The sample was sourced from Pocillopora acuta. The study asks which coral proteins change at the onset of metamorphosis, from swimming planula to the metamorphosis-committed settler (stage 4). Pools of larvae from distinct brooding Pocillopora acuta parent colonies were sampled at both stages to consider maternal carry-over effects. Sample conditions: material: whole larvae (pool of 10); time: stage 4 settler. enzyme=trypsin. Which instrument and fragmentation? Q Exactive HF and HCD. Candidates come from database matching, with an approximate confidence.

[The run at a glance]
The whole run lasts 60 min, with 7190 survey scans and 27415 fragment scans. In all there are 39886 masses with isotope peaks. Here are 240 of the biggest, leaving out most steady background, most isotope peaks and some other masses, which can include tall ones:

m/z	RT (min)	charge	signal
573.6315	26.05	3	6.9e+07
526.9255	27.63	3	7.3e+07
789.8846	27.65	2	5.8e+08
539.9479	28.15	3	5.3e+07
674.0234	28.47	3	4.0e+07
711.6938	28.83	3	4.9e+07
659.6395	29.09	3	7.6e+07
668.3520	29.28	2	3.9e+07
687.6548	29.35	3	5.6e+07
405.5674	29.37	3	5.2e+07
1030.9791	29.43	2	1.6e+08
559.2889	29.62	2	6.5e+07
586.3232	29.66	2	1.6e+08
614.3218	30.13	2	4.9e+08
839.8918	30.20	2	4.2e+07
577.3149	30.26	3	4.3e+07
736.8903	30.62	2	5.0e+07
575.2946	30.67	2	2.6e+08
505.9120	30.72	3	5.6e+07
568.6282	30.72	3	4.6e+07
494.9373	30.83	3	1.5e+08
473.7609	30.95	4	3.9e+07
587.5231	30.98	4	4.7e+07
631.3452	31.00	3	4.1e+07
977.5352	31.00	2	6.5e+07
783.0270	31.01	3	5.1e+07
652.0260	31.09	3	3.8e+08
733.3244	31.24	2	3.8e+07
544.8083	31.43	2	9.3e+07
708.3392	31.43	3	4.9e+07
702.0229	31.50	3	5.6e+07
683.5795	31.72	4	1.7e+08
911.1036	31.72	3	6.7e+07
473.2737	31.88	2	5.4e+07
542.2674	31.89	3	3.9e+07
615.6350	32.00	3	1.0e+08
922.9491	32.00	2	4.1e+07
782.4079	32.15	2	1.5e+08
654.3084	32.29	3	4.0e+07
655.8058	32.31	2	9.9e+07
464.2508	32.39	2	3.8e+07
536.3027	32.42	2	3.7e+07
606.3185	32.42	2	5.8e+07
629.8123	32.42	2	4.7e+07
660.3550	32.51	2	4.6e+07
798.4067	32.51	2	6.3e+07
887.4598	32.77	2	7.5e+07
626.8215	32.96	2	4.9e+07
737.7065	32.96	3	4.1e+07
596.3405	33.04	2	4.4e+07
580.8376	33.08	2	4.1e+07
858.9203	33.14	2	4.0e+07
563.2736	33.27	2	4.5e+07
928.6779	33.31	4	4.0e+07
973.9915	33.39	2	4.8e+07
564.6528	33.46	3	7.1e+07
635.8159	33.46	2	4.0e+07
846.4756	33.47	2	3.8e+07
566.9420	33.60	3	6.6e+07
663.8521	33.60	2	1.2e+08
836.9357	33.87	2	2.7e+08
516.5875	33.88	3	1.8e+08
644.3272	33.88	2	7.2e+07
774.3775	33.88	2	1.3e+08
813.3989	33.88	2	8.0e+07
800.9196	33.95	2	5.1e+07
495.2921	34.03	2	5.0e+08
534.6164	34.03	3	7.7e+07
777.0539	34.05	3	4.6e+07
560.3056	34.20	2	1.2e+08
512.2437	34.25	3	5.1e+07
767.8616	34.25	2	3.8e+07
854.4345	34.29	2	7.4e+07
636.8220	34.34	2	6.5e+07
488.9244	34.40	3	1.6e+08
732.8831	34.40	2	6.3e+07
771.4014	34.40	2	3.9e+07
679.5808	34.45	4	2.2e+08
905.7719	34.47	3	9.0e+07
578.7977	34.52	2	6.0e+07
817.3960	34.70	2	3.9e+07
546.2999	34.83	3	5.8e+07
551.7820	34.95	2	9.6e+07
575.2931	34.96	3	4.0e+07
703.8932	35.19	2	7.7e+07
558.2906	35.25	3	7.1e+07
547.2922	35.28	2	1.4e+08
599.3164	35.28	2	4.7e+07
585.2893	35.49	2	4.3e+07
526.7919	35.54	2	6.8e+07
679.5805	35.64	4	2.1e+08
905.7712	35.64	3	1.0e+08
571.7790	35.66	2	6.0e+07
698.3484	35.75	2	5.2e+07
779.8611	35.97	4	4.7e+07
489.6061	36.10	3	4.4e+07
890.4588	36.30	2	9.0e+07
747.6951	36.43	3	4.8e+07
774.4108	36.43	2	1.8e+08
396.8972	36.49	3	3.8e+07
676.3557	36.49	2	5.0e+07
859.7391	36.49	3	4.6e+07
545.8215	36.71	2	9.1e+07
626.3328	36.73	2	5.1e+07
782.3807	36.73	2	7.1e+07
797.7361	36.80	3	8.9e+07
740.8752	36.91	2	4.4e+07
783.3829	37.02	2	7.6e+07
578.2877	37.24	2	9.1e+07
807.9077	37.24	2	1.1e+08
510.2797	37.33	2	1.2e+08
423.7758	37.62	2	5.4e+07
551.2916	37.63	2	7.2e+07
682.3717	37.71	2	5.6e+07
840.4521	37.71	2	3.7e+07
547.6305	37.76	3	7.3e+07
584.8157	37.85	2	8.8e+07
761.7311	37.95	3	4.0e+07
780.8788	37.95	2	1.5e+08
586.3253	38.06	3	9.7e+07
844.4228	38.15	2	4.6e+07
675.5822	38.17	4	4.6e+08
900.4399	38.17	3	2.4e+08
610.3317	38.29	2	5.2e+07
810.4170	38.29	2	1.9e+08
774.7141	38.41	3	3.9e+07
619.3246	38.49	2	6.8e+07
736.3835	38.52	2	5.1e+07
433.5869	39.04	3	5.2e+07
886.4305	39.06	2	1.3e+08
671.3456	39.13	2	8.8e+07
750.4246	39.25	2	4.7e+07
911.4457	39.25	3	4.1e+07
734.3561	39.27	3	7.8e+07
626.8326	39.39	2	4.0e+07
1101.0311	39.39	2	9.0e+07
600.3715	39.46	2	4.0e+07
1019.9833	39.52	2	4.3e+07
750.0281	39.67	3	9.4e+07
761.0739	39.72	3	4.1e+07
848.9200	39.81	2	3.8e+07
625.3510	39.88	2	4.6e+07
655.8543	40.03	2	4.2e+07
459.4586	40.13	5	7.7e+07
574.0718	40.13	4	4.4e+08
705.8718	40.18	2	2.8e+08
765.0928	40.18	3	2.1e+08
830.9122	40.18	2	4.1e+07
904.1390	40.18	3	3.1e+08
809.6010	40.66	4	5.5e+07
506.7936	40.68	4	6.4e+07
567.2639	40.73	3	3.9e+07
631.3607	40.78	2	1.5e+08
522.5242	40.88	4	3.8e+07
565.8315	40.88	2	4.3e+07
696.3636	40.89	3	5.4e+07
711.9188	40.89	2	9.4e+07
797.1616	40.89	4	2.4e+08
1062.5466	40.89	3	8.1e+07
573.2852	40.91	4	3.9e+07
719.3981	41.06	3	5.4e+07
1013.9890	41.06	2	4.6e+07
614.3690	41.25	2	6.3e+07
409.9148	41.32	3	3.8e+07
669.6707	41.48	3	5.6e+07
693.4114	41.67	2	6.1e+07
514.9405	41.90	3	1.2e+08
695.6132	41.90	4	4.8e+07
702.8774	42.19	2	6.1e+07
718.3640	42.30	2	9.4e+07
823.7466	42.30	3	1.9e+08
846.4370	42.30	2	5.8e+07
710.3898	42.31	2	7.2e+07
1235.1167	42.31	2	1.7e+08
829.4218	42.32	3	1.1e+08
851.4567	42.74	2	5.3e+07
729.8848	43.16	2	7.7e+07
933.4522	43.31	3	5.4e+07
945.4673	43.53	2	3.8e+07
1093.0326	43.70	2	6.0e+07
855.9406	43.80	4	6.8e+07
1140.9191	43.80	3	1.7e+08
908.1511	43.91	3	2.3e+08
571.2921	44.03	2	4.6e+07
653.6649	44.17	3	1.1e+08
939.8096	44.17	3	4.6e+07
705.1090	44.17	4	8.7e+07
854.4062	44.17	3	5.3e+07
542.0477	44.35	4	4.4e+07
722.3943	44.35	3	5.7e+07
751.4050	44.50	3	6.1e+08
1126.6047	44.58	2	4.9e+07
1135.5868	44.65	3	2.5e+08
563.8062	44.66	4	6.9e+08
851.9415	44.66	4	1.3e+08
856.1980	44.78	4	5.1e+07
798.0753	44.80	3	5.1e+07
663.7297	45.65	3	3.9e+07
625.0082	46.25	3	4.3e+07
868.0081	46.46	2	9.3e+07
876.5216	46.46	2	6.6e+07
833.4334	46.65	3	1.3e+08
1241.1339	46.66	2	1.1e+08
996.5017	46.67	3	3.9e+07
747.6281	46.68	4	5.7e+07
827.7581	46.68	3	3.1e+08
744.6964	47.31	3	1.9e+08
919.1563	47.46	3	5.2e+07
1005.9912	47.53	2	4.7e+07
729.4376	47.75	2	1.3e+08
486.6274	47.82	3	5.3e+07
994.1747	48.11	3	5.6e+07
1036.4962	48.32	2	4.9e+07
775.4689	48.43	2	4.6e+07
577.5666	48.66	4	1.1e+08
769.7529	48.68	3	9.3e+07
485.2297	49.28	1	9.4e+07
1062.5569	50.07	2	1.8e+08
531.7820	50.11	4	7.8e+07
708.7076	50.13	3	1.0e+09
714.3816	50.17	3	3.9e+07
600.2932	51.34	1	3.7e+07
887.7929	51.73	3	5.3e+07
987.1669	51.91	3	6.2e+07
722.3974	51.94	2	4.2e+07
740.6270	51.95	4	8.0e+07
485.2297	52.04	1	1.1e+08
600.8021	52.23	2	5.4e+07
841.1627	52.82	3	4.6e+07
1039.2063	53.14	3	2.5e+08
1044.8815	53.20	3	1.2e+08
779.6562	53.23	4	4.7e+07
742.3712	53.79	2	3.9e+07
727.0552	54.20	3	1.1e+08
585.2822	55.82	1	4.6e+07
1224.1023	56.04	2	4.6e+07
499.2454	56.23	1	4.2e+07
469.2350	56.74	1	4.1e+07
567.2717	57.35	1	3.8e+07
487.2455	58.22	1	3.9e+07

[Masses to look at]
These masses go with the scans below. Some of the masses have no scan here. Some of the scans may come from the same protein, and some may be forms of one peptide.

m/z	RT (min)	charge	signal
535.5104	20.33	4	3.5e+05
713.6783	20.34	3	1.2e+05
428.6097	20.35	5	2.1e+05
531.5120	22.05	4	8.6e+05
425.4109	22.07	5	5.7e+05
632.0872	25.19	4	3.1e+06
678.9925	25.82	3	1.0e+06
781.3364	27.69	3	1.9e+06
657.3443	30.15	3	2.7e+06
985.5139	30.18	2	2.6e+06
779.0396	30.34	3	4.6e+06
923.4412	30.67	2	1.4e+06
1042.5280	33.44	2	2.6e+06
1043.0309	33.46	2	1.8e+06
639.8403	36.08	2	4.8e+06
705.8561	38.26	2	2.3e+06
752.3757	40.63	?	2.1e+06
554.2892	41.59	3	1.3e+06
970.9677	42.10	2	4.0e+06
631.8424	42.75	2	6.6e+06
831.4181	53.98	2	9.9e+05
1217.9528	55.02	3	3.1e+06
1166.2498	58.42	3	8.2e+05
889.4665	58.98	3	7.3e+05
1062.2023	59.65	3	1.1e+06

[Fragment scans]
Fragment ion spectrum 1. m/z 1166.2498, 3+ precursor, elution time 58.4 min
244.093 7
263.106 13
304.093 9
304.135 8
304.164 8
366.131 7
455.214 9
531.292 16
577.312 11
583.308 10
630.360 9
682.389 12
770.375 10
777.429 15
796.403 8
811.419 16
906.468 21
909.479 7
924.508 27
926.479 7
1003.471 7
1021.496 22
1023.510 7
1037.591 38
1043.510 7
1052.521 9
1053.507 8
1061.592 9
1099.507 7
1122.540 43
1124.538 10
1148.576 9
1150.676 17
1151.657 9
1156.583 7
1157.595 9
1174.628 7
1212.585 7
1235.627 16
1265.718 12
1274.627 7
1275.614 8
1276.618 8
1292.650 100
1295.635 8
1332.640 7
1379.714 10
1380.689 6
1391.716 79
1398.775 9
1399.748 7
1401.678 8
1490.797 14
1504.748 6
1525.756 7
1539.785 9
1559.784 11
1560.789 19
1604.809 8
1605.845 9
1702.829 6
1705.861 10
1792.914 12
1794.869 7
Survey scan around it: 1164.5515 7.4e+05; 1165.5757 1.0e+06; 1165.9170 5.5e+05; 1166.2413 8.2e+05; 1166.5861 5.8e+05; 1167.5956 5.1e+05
Peaks accounted for:
mz,ion
304.16,y2 +ER
531.29,y4 +NL
630.36,y5 +V
777.43,y6 +F
906.47,y7 +E
1021.50,y8 +D
1122.54,y9 +T
1235.63,y10 +L
1292.65,y11 +G
1391.72,y12 +V
1490.80,y13 +V
1604.81,y14 +N
1705.86,y15 +T
1792.91,y16 +S
583.31,b5
682.39,b6 +V
811.42,b7 +E
924.51,b8 +L
1037.59,b9 +I
1150.68,b10 +L
1265.72,b11 +D
1539.79,b13 +NC(cam)
1702.83,b14 +Y
1052.52,b18(2+)
1003.47,y8-H2O
1274.63,y11-H2O
1275.61,y11-NH3
1504.75,y26-NH3(2+)
1043.51,b18-H2O(2+)
455.21,internal PDEI
1276.62,y11-NH3 iso1
Suggested sequence: KPDEIVELILDNC(cam)YSTNVVGLTDEFVNLER via the M+2 peak, near certain

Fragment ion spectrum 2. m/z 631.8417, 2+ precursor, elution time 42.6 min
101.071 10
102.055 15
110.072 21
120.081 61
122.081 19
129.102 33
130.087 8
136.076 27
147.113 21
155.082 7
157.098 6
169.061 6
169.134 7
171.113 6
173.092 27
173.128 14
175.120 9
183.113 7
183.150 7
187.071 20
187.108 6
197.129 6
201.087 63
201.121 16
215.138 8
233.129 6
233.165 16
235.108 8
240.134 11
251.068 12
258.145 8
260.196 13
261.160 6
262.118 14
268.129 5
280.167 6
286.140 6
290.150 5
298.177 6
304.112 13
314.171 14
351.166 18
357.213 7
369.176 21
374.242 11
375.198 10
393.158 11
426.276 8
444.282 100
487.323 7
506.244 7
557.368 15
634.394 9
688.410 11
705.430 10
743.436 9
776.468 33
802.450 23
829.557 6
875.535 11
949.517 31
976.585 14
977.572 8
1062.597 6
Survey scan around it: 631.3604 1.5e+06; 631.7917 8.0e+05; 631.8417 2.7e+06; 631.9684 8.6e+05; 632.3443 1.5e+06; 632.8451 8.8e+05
Peaks accounted for:
mz,ion
147.11,y1 +K
260.20,y2 +L
444.28,y4 +PS
557.37,y5 +I
688.41,y6 +M
802.45,y7 +N
949.52,y8 +F
1062.60,y9 +I
201.09,b2 +AE
314.17,b3 +I
129.10,y1-H2O
130.09,y1-NH3
173.09,a2
173.13,internal SL-CO
183.11,internal SL-H2O
201.12,internal SL
233.17,internal IF-CO
261.16,internal IF
262.12,internal FN
280.17,internal IPS-H2O
298.18,internal IPS
393.16,internal FNM
506.24,internal IFNM
102.06,immonium E
120.08,immonium F
Suggested sequence: AEIFNMIPSLK, near certain

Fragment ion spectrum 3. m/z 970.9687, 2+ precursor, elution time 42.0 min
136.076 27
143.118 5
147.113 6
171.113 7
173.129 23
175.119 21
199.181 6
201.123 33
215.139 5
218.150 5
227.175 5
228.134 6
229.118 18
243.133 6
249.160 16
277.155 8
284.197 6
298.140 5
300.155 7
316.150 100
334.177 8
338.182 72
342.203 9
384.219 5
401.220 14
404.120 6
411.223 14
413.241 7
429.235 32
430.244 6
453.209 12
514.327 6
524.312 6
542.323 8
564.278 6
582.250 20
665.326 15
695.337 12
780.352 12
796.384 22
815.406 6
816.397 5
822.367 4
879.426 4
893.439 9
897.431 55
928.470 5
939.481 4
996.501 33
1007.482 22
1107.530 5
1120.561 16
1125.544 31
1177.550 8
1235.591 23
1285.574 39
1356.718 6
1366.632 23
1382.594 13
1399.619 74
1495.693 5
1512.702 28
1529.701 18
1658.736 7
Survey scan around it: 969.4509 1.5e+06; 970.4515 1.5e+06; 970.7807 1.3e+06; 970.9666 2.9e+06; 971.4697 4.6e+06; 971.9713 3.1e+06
Peaks accounted for:
mz,ion
175.12,y1 +R
338.18,y2 +Y
453.21,y3 +D
582.25,y4 +E
695.34,y5 +I
796.38,y6 +T
897.43,y7 +T
996.50,y8 +V
1125.54,y9 +E
1285.57,y10 +C(cam)
1399.62,y11 +N
1512.70,y12 +L
201.12,b2 +SL
316.15,b3 +D
429.24,b4 +L
542.32,b5 +L
816.40,b7 +NC(cam)
879.43,y7-H2O
1107.53,y9-H2O
1382.59,y11-NH3
298.14,b3-H2O
411.22,b4-H2O
524.31,b5-H2O
173.13,a2
514.33,a5
199.18,internal LL-CO
215.14,internal TI
227.18,internal LL
228.13,internal LN
229.12,internal LD
243.13,internal IE
342.20,internal LDL
404.12,internal NC(cam)E
136.08,immonium Y
Suggested sequence: SLDLLNC(cam)EVTTIEDYR, near certain

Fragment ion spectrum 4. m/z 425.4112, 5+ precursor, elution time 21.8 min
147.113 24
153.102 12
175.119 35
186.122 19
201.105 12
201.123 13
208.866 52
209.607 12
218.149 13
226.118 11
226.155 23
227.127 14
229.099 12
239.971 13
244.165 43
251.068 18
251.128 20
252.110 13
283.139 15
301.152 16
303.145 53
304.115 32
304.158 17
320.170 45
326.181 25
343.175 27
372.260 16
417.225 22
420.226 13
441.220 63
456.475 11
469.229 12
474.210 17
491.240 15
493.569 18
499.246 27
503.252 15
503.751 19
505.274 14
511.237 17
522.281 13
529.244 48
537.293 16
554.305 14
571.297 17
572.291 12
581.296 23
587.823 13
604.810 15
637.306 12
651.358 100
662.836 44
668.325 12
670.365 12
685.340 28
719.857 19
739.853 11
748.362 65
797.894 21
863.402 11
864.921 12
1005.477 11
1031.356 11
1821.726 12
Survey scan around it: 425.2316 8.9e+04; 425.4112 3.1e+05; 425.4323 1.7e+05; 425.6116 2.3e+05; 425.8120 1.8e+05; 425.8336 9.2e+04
Peaks accounted for:
mz,ion
175.12,y1 +R
304.16,y2 +E
441.22,y3 +H
554.31,y4 +L
651.36,y5 +P
326.18,y5(2+)
1005.48,y8 +PPC(cam)
503.25,y8(2+)
581.30,y9(2+) +R
662.84,y10(2+) +Y
719.86,y11(2+) +N
748.36,y12(2+) +G
499.25,y12(3+)
797.89,y13(2+) +V
863.40,y14(2+) +M
301.15,b3 +DGK
529.24,b5 +PM
685.34,b7 +VG
343.18,b7(2+)
572.29,y9-H2O(2+)
739.85,y12-NH3(2+)
283.14,b3-H2O
511.24,b5-H2O
186.12,internal GK
201.11,internal PM-CO
226.16,internal KP
229.10,internal PM
320.17,internal YR
417.23,internal YRP
Suggested sequence: DGKPMVGNYRPPC(cam)PLHER, near certain

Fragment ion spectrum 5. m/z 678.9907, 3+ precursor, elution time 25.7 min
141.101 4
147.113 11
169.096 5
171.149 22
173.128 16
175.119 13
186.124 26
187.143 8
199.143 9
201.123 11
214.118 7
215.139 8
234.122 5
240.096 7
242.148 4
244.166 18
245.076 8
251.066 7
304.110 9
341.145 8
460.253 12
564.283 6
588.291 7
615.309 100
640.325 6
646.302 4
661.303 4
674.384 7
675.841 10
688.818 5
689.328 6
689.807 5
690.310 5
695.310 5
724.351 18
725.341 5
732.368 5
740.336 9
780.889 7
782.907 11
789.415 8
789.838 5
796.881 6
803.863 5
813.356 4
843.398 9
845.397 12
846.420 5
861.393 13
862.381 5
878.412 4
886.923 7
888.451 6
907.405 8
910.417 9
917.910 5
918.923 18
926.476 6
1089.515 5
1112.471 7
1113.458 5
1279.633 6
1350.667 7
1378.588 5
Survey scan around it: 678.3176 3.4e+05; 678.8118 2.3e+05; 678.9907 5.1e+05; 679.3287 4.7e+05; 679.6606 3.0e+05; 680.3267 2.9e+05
Peaks accounted for:
mz,ion
175.12,y1 +R
460.25,y4 +PST
674.38,y6 +TL
789.42,y7 +D
926.48,y8 +H
1089.52,y9 +Y
646.30,y11(2+) +SD
689.81,y12(2+) +S
740.34,y13(2+) +T
796.88,y14(2+) +L
861.39,y15(2+) +E
918.92,y16(2+) +D
199.14,b2 +VV
910.42,y16-NH3(2+)
171.15,a2
690.31,y12(2+) iso1
Suggested sequence: VVDELTSSDYHDTLPSTR, near certain

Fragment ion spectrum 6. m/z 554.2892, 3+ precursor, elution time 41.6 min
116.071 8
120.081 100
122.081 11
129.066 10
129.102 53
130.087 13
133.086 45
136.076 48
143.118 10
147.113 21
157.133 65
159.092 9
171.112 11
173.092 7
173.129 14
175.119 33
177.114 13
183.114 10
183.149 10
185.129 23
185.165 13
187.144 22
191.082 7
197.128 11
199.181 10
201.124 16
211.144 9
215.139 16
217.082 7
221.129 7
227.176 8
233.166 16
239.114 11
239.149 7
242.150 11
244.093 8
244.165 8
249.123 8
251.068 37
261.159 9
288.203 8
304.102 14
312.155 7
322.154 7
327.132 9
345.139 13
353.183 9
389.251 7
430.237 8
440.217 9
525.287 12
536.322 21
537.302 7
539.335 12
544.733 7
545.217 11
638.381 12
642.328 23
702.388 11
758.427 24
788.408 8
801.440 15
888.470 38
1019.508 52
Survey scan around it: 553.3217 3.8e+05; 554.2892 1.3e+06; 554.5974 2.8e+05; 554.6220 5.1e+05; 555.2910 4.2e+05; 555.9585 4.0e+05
Peaks accounted for:
mz,ion
175.12,y1 +R
525.29,y4 +NHV
638.38,y5 +L
801.44,y6 +Y
888.47,y7 +S
1019.51,y8 +M
185.13,b2 +AL
242.15,b3 +G
157.13,a2
244.09,internal GAD
345.14,internal GADT
136.08,immonium Y
Suggested sequence: ALGADTIMSYLNHVR, near certain

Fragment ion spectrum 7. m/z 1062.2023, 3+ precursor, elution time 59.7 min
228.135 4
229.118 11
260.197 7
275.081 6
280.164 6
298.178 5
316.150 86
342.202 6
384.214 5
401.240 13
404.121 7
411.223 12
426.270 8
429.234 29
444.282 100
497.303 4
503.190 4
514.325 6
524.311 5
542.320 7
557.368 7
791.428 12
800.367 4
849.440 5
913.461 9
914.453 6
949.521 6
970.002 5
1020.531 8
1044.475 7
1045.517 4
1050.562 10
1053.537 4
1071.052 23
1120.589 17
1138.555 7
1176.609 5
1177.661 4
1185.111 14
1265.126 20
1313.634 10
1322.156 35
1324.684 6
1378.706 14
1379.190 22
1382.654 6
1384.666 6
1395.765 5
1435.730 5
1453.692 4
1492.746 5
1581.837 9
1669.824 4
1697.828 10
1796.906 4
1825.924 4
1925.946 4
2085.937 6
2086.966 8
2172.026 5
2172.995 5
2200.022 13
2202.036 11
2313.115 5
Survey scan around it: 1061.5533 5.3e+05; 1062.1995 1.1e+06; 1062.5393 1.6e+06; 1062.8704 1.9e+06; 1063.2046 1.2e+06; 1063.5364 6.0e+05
Against scan 3, this peptide measures about 1243.66 Da heavier. The peaks in common include that scan's b3, b4 and b5. Moved by the same mass: that scan's y2 to 1581.84 (y13 here), y4 to 1825.92 (y15 here).
Peaks accounted for:
mz,ion
260.20,y2 +LK
444.28,y4 +PS
557.37,y5 +I
949.52,y8 +FNM
1581.84,y13
791.43,y13(2+)
1825.92,y15 +ED
913.46,y15(2+)
970.00,y16(2+) +I
1020.53,y17(2+) +T
1071.05,y18(2+) +T
1120.59,y19(2+) +V
1185.11,y20(2+) +E
1265.13,y21(2+) +C(cam)
1322.16,y22(2+) +N
1378.71,y23(2+) +L
1492.75,y25(2+) +DL
316.15,b3 +SLD
429.23,b4 +L
542.32,b5 +L
426.27,y4-H2O
1176.61,y20-NH3(2+)
1313.63,y22-NH3(2+)
411.22,b4-H2O
524.31,b5-H2O
401.24,a4
514.33,a5
228.14,internal LN
229.12,internal LD
275.08,internal NC(cam)
280.16,internal IPS-H2O
298.18,internal IPS
342.20,internal LDL
503.19,internal NC(cam)EV
Suggested sequence: SLDLLNC(cam)EVTTIEDYRAEIFNMIPSLK, near certain

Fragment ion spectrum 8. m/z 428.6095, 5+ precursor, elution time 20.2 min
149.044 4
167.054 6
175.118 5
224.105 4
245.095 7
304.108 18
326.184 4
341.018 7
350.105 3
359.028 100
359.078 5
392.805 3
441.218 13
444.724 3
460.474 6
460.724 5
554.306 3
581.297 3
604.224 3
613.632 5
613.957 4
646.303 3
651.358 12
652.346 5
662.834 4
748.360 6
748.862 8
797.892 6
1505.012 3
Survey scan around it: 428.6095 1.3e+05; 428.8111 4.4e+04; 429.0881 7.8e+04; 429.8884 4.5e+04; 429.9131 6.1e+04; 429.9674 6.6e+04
Against scan 4, this peptide measures about 15.99 Da heavier. The peaks in common include scan 4's y3, y4, y5, y5(2+), y9(2+), y10(2+), y12(2+) and y13(2+).
Peaks accounted for:
mz,ion
175.12,y1 +R
441.22,y3 +HE
554.31,y4 +L
651.36,y5 +P
326.18,y5(2+)
581.30,y9(2+)
662.83,y10(2+) +Y
748.36,y12(2+) +GN
797.89,y13(2+) +V
613.63,y15(3+) +PM(ox)
748.86,y12(2+) iso1
Suggested sequence: DGKPM(ox)VGNYRPPC(cam)PLHER, near certain

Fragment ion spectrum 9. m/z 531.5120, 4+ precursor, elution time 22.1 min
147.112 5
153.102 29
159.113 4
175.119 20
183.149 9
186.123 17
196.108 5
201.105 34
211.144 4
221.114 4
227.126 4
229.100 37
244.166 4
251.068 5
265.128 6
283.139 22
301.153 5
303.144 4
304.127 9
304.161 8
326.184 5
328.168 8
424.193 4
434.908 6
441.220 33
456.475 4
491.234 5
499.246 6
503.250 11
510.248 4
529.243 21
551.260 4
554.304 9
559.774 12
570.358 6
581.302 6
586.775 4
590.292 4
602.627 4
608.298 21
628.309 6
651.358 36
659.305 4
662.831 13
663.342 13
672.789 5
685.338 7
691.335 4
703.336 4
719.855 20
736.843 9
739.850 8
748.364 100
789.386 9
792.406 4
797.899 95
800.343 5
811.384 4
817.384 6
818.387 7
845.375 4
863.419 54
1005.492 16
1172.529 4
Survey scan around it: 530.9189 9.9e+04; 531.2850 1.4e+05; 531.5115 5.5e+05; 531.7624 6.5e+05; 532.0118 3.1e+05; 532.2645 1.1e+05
Same neutral mass as scan 4, at another charge and at about the same time. The peaks in common include scan 4's y8(2+), y9(2+), y10(2+), y11(2+), y12(2+), y12(3+), y13(2+) and y14(2+).
Peaks accounted for:
mz,ion
175.12,y1 +R
304.16,y2 +E
441.22,y3 +H
221.11,y3(2+)
554.30,y4 +L
651.36,y5 +P
326.18,y5(2+)
811.38,y6 +C(cam)
1005.49,y8 +PP
503.25,y8(2+)
581.30,y9(2+) +R
662.83,y10(2+) +Y
719.86,y11(2+) +N
748.36,y12(2+) +G
499.25,y12(3+)
797.90,y13(2+) +V
863.42,y14(2+) +M
456.48,y15(4+) +P
301.15,b3 +DGK
529.24,b5 +PM
265.13,b5(2+)
628.31,b6 +V
685.34,b7 +G
559.77,b10(2+) +NYR
608.30,b11(2+) +P
736.84,b13(2+) +PC(cam)
424.19,y3-NH3
739.85,y12-NH3(2+)
789.39,y13-NH3(2+)
283.14,b3-H2O
551.26,b10-NH3(2+)
183.15,internal PL-CO
186.12,internal GK
201.11,internal PM-CO
211.14,internal PL
229.10,internal PM
328.17,internal PMV
491.23,internal GNYR
Suggested sequence: DGKPMVGNYRPPC(cam)PLHER, near certain

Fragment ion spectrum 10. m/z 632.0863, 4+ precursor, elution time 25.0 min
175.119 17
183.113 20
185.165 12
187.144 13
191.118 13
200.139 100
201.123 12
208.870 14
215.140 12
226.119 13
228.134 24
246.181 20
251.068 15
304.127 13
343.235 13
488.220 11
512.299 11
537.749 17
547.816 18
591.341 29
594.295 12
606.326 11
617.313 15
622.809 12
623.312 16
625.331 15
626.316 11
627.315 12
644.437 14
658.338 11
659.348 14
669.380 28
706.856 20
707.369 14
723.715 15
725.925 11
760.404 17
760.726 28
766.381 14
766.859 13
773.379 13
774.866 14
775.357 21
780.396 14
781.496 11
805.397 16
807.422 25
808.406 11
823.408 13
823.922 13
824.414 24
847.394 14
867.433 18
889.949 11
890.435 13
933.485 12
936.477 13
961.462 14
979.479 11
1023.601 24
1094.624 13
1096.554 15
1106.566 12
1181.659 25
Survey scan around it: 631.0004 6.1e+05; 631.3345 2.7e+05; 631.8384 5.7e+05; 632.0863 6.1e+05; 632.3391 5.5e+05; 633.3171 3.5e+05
Peaks accounted for:
mz,ion
246.18,y2 +VK
644.44,y6
781.50,y7 +H
1023.60,y10 +GGQ
512.30,y10(2+)
1094.62,y11 +A
547.82,y11(2+)
1181.66,y12 +S
591.34,y12(2+)
669.38,y14(2+) +GV
725.93,y15(2+) +L
723.72,y21(3+)
228.13,b2 +NL
488.22,b8(2+)
537.75,b9(2+) +V
594.30,b10(2+) +L
622.81,b11(2+) +G
808.41,b16(2+)
760.40,b22(3+)
706.86,b13-H2O(2+)
200.14,a2
623.31,b11(2+) iso1
Suggested sequence: NLQSEHHEVLGVSAGGQHTALLVK via the M+1 peak, near certain

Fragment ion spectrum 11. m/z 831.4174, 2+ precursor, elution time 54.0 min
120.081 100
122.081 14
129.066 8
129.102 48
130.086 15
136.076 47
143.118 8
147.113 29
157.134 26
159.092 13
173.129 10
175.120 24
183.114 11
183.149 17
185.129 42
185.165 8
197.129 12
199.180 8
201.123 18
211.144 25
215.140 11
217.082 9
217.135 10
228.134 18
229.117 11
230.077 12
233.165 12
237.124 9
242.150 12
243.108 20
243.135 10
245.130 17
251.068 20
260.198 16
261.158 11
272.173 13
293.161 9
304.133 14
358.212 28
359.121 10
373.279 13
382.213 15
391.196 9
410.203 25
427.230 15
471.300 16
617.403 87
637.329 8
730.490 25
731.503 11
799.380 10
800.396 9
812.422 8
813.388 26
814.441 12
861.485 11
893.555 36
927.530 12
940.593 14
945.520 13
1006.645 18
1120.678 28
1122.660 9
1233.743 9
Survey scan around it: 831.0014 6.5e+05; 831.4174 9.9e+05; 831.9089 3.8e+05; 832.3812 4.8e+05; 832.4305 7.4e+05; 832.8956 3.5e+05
Peaks accounted for: none made
Suggested sequence: no reliable match
Seems to contain ions of: IAAGNLNLYLPFLLK, charge 2, m/z 830.50; its peaks: y1 147.11, b2 185.13, y2 260.20, y3 373.28, b5 427.23, y5 617.40, y6 730.49, y7 893.56, y9 1120.68

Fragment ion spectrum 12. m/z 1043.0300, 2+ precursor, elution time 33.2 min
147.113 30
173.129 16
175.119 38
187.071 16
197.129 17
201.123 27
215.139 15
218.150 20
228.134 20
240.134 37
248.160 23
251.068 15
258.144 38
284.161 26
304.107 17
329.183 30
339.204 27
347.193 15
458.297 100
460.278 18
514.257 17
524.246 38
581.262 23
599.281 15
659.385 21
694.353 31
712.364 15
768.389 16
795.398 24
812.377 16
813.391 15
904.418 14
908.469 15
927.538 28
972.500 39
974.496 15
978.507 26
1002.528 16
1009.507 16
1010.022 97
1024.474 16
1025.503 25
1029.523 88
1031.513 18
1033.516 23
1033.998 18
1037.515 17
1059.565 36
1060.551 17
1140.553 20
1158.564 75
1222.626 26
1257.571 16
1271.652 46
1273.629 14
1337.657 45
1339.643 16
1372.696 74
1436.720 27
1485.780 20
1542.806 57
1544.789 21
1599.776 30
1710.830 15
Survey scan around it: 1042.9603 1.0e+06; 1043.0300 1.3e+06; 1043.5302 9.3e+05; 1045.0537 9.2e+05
Peaks accounted for:
mz,ion
147.11,y1 +K
248.16,y2 +T
458.30,y4 +PI
1059.57,y10
1222.63,y11 +Y
1337.66,y12 +D
1436.72,y13 +V
1599.78,y14 +Y
258.14,b3 +GVT
1025.50,b9
1710.83,y15-NH3
240.13,b3-H2O
339.20,b4-H2O
1033.52,precursor-H2O(2+)
329.18,internal TVQ
Suggested sequence: GVTVQYVDYGNSETLPITK via the M+1 peak, near certain

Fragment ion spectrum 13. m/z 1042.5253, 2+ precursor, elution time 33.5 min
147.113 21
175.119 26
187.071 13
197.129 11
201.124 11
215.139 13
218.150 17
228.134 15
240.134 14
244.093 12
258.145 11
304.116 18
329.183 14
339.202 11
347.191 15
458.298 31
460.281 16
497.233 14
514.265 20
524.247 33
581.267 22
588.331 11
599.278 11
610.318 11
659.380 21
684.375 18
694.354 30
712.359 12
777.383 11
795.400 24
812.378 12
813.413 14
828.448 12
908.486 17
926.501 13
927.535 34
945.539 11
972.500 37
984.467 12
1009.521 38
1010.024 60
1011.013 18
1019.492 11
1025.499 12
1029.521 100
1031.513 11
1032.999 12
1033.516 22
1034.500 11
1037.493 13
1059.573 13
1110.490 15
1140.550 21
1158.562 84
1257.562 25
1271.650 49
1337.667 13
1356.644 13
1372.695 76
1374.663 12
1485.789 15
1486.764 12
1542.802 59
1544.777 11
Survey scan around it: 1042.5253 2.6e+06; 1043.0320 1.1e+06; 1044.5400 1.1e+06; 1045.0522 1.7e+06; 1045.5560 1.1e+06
Peaks accounted for:
mz,ion
147.11,y1 +K
458.30,y4 +PIT
1059.57,y10
1337.67,y12 +DY
258.15,b3 +GVT
1025.50,b9
240.13,b3-H2O
339.20,b4-H2O
1033.52,precursor-H2O(2+)
Suggested sequence: GVTVQYVDYGNSETLPITK, toss-up

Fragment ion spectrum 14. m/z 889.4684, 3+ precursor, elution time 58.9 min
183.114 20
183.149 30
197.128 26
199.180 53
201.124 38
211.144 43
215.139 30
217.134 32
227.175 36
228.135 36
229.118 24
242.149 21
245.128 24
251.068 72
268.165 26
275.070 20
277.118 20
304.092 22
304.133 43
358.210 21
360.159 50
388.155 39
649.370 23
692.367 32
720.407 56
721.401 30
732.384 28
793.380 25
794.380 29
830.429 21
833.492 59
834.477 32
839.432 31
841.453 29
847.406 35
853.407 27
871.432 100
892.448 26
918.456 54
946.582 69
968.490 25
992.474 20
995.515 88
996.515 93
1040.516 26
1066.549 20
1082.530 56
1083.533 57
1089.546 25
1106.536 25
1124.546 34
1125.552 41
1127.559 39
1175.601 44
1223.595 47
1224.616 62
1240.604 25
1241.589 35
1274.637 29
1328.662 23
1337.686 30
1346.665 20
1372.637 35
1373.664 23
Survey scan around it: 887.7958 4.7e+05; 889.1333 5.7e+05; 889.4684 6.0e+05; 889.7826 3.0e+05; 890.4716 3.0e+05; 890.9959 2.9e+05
Peaks accounted for:
mz,ion
649.37,y6
720.41,y7 +A
833.49,y8 +I
946.58,y9 +L
227.18,b2 +LI
199.18,a2
Suggested sequence: LIDTTSDLDM(ox)ELNQILIAANFGIK via the M+2 peak, toss-up

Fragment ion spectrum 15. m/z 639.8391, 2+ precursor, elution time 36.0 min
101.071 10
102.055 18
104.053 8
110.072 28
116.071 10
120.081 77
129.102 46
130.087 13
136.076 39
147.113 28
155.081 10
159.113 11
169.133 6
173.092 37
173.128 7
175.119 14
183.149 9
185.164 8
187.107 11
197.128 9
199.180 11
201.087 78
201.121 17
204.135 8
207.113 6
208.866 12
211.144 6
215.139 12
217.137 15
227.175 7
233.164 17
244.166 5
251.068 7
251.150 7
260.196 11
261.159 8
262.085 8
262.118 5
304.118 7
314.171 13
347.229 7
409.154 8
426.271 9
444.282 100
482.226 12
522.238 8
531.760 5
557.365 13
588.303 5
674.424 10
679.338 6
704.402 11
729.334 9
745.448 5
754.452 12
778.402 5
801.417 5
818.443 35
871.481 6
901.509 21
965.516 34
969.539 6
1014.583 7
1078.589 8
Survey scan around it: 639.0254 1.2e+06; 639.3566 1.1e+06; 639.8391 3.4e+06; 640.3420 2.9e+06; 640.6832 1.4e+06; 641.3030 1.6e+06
Against scan 2, the neutral mass is about 15.99 Da heavier. The peaks in common include that scan's b2, b3, y1, y2, y4 and y5. Shifted by that mass: that scan's y6 to 704.40, y7 to 818.44, y8 to 965.52, y9 to 1078.59.
Peaks accounted for:
mz,ion
147.11,y1 +K
260.20,y2 +L
347.23,y3 +S
444.28,y4 +P
557.37,y5 +I
704.40,y6 +M(ox)
818.44,y7 +N
965.52,y8 +F
1078.59,y9 +I
201.09,b2 +AE
314.17,b3 +I
129.10,y1-H2O
130.09,y1-NH3
426.27,y4-H2O
801.42,y7-NH3
901.51,y8-CH4SO
173.09,a2
183.15,internal IP-CO
211.14,internal IP
233.16,internal IF-CO
261.16,internal IF
262.09,internal NM(ox)
262.12,internal FN
409.15,internal FNM(ox)
522.24,internal IFNM(ox)
102.06,immonium E
104.05,immonium M
120.08,immonium F
Suggested sequence: AEIFNM(ox)IPSLK, near certain

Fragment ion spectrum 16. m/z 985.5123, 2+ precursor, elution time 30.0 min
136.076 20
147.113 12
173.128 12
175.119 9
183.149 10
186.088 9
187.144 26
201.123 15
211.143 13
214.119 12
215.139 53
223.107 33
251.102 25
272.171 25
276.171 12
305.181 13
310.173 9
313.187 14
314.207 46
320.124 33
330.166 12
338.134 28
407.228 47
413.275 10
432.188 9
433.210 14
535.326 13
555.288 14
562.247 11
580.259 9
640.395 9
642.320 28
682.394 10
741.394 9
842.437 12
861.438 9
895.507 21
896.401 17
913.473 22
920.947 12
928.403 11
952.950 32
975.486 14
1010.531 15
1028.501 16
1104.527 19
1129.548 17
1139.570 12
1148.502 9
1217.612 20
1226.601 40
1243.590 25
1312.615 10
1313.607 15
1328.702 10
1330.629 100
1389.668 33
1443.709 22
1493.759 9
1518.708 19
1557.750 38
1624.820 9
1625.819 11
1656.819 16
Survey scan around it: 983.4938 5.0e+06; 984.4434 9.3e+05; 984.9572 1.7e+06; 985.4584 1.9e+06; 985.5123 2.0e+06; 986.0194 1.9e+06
Peaks accounted for:
mz,ion
175.12,y1 +R
272.17,y2 +P
555.29,y5 +GPE
642.32,y6 +S
741.39,y7 +V
842.44,y8 +T
913.47,y9 +A
1028.50,y10 +D
1129.55,y11 +T
1243.59,y12 +N
1330.63,y13 +S
1443.71,y14 +I
1557.75,y15 +N
1656.82,y16 +V
215.14,b2 +TI
314.21,b3 +V
413.28,b4 +V
1328.70,b13
1312.62,y13-H2O
1313.61,y13-NH3
187.14,a2
173.13,internal IS-CO
201.12,internal IS
214.12,internal VN
313.19,internal VVN
Suggested sequence: TIVVNISNTDATVSGPEPR, near certain

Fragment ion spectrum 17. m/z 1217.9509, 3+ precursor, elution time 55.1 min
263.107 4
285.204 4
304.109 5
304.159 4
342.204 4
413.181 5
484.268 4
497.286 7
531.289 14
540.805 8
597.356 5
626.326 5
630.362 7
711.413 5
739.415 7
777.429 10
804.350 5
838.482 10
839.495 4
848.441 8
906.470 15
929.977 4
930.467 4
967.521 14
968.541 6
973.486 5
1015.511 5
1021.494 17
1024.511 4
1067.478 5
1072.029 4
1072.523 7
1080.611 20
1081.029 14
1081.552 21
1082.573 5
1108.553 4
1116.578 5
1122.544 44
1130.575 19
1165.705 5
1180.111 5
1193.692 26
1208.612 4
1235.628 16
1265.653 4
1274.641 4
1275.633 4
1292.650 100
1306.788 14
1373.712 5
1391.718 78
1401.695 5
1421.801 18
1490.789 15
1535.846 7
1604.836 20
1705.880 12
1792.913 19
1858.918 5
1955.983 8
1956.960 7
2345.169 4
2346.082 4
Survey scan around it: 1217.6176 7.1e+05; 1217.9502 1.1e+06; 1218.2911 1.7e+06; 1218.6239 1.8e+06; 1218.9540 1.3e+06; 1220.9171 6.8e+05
Peaks accounted for:
mz,ion
304.16,y2 +ER
531.29,y4 +NL
630.36,y5 +V
777.43,y6 +F
906.47,y7 +E
1021.49,y8 +D
1122.54,y9 +T
1235.63,y10 +L
1292.65,y11 +G
1391.72,y12 +V
1490.79,y13 +V
1604.84,y14 +N
1705.88,y15 +T
1792.91,y16 +S
1955.98,y17 +Y
285.20,b2 +RK
497.29,b4 +PD
626.33,b5 +E
739.42,b6 +I
838.48,b7 +V
967.52,b8 +E
484.27,b8(2+)
1080.61,b9 +L
540.81,b9(2+)
1193.69,b10 +I
597.36,b10(2+)
1306.79,b11 +L
1421.80,b12 +D
711.41,b12(2+)
1535.85,b13 +N
848.44,b14(2+) +C(cam)
1858.92,b15 +Y
929.98,b15(2+)
973.49,b16(2+) +S
1081.03,b18(2+) +TN
1130.58,b19(2+) +V
1180.11,b20(2+) +V
1208.61,b21(2+) +G
1274.64,y11-H2O
1275.63,y11-NH3
1373.71,y12-H2O
1015.51,b17-NH3(2+)
1072.03,b18-H2O(2+)
1072.52,b18-NH3(2+)
1165.71,a10
342.20,internal EIV
Suggested sequence: RKPDEIVELILDNC(cam)YSTNVVGLTDEFVNLER via the M+1 peak, near certain

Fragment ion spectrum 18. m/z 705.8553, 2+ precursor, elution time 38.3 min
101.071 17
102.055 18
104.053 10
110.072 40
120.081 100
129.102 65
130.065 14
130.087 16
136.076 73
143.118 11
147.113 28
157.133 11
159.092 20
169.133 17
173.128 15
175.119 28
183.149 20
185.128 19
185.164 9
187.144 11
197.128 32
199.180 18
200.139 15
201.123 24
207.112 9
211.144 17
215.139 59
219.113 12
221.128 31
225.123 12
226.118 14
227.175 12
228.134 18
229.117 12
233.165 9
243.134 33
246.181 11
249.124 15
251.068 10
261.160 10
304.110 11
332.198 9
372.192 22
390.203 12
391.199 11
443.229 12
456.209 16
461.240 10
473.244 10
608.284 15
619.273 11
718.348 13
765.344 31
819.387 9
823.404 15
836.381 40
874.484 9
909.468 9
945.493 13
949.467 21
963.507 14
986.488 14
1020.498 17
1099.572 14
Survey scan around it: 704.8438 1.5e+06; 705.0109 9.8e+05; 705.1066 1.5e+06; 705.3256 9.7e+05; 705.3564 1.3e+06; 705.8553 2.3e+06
Peaks accounted for:
mz,ion
147.11,y1 +K
246.18,y2 +V
765.34,y7
836.38,y8 +A
949.47,y9 +L
1020.50,y10 +A
243.13,b2 +EL
390.20,b3 +F
461.24,b4 +A
129.10,y1-H2O
130.09,y1-NH3
225.12,b2-H2O
372.19,b3-H2O
443.23,b4-H2O
102.06,a1
215.14,a2
332.20,internal LFA
104.05,immonium M
120.08,immonium F
Suggested sequence: ELFALAGSMEDVK via the M+1 peak, very likely

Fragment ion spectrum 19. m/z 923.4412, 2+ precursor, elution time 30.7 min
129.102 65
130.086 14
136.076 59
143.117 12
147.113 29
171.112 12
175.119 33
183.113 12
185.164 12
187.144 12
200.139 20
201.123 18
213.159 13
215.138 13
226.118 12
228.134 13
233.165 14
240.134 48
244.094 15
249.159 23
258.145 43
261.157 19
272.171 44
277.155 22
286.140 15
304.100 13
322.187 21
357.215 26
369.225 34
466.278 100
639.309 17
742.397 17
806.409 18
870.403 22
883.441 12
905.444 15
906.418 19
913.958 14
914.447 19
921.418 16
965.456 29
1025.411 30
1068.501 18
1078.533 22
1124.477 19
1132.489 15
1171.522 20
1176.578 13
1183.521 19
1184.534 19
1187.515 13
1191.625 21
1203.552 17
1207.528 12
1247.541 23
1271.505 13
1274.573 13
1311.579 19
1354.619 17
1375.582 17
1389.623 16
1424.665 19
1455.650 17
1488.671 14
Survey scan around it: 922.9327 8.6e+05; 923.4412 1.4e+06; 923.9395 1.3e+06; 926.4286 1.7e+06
Peaks accounted for: none made
Suggested sequence: no peptide assigned

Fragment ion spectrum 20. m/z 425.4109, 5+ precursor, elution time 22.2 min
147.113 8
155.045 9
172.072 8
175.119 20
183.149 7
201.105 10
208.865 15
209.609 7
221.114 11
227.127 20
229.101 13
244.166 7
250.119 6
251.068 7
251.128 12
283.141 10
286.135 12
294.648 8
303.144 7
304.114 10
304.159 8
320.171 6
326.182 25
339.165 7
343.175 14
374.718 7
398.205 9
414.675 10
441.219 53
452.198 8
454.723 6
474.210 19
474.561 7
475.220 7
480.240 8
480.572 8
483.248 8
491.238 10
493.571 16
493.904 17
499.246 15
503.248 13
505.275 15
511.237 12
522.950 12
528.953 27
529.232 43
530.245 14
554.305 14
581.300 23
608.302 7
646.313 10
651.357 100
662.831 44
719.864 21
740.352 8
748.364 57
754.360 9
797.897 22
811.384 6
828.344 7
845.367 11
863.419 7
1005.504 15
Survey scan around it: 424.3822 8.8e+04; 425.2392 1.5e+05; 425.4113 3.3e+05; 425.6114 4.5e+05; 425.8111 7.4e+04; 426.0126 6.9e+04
Same neutral mass as scan 9, at another charge and at about the same time. The peaks in common include that scan's y8(2+), y9(2+), y10(2+), y11(2+), y12(2+), y12(3+), y13(2+) and y14(2+).
Peaks accounted for:
mz,ion
175.12,y1 +R
304.16,y2 +E
441.22,y3 +H
221.11,y3(2+)
554.31,y4 +L
651.36,y5 +P
326.18,y5(2+)
811.38,y6 +C(cam)
454.72,y7(2+) +P
1005.50,y8 +P
503.25,y8(2+)
581.30,y9(2+) +R
662.83,y10(2+) +Y
719.86,y11(2+) +N
480.24,y11(3+)
748.36,y12(2+) +G
499.25,y12(3+)
797.90,y13(2+) +V
863.42,y14(2+) +M
398.21,b4
343.18,b7(2+) +MVG
608.30,b11(2+)
155.05,b2-H2O
283.14,b3-H2O
511.24,b5-H2O
172.07,internal GN
201.11,internal PM-CO
229.10,internal PM
320.17,internal YR
452.20,internal PPC(cam)P
491.24,internal GNYR
480.57,y11(3+) iso1
Suggested sequence: DGKPMVGNYRPPC(cam)PLHER, near certain

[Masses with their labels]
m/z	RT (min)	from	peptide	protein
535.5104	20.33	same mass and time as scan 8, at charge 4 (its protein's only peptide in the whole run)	DGKPM(ox)VGNYRPPC(cam)PLHER	carbonic anhydrase (A0A3M6UW47) (rests on one peptide)
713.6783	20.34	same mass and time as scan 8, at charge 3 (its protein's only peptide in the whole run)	DGKPM(ox)VGNYRPPC(cam)PLHER	carbonic anhydrase (A0A3M6UW47) (rests on one peptide)
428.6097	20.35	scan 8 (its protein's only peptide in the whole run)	DGKPM(ox)VGNYRPPC(cam)PLHER	carbonic anhydrase (A0A3M6UW47) (rests on one peptide)
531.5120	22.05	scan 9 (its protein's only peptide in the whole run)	DGKPMVGNYRPPC(cam)PLHER	carbonic anhydrase (A0A3M6UW47) (rests on one peptide)
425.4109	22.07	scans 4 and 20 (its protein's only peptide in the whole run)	DGKPMVGNYRPPC(cam)PLHER	carbonic anhydrase (A0A3M6UW47) (rests on one peptide)
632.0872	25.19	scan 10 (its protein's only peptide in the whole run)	NLQSEHHEVLGVSAGGQHTALLVK via the M+1 peak	RCC1-like domain-containing protein (A0A3M6U8Y9) (rests on one peptide)
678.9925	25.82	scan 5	VVDELTSSDYHDTLPSTR	Bifunctional purine biosynthesis protein ATIC (A0A3M6UB21)
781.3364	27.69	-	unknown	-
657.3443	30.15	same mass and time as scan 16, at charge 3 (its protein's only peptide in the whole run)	TIVVNISNTDATVSGPEPR	Uncharacterized protein (A0AAU9X1S8) (rests on one peptide)
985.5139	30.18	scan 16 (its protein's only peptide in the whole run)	TIVVNISNTDATVSGPEPR	Uncharacterized protein (A0AAU9X1S8) (rests on one peptide)
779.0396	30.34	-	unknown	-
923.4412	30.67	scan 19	unknown	-
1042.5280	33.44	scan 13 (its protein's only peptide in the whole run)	GVTVQYVDYGNSETLPITK (only a guess)	Tudor domain-containing protein (A0A3M6T7K9), if the peptide is right (rests on one peptide)
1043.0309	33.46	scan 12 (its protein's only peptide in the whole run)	GVTVQYVDYGNSETLPITK via the M+1 peak	Tudor domain-containing protein (A0A3M6T7K9) (rests on one peptide)
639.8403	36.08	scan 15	AEIFNM(ox)IPSLK	Uncharacterized protein (A0AAU9W6Y0)
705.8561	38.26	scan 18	ELFALAGSMEDVK via the M+1 peak	-
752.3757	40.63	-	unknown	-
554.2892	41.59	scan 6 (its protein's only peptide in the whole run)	ALGADTIMSYLNHVR	TGF-beta family profile domain-containing protein (A0A3M6TVA3) (rests on one peptide)
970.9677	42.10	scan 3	SLDLLNC(cam)EVTTIEDYR	Uncharacterized protein (A0AAU9W6Y0)
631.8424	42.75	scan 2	AEIFNMIPSLK	Uncharacterized protein (A0AAU9W6Y0)
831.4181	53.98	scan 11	unknown	-
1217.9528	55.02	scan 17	RKPDEIVELILDNC(cam)YSTNVVGLTDEFVNLER via the M+1 peak	Uncharacterized protein (A0AAU9W6Y0)
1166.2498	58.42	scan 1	KPDEIVELILDNC(cam)YSTNVVGLTDEFVNLER via the M+2 peak	Uncharacterized protein (A0AAU9W6Y0)
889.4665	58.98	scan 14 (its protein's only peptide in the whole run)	LIDTTSDLDM(ox)ELNQILIAANFGIK via the M+2 peak (uncertain)	Tudor domain-containing protein (A0A3M6T7K9), if the peptide is right (rests on one peptide)
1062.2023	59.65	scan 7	SLDLLNC(cam)EVTTIEDYRAEIFNMIPSLK	Uncharacterized protein (A0AAU9W6Y0)

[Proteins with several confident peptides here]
- Scans 1, 2, 3, 7, 15 and 17: 5 peptides of Uncharacterized protein (PMEA_00035379, A0AAU9W6Y0, Pocillopora meandrina). These scans cover residues 47-77 and 147-173 of its 325 residues.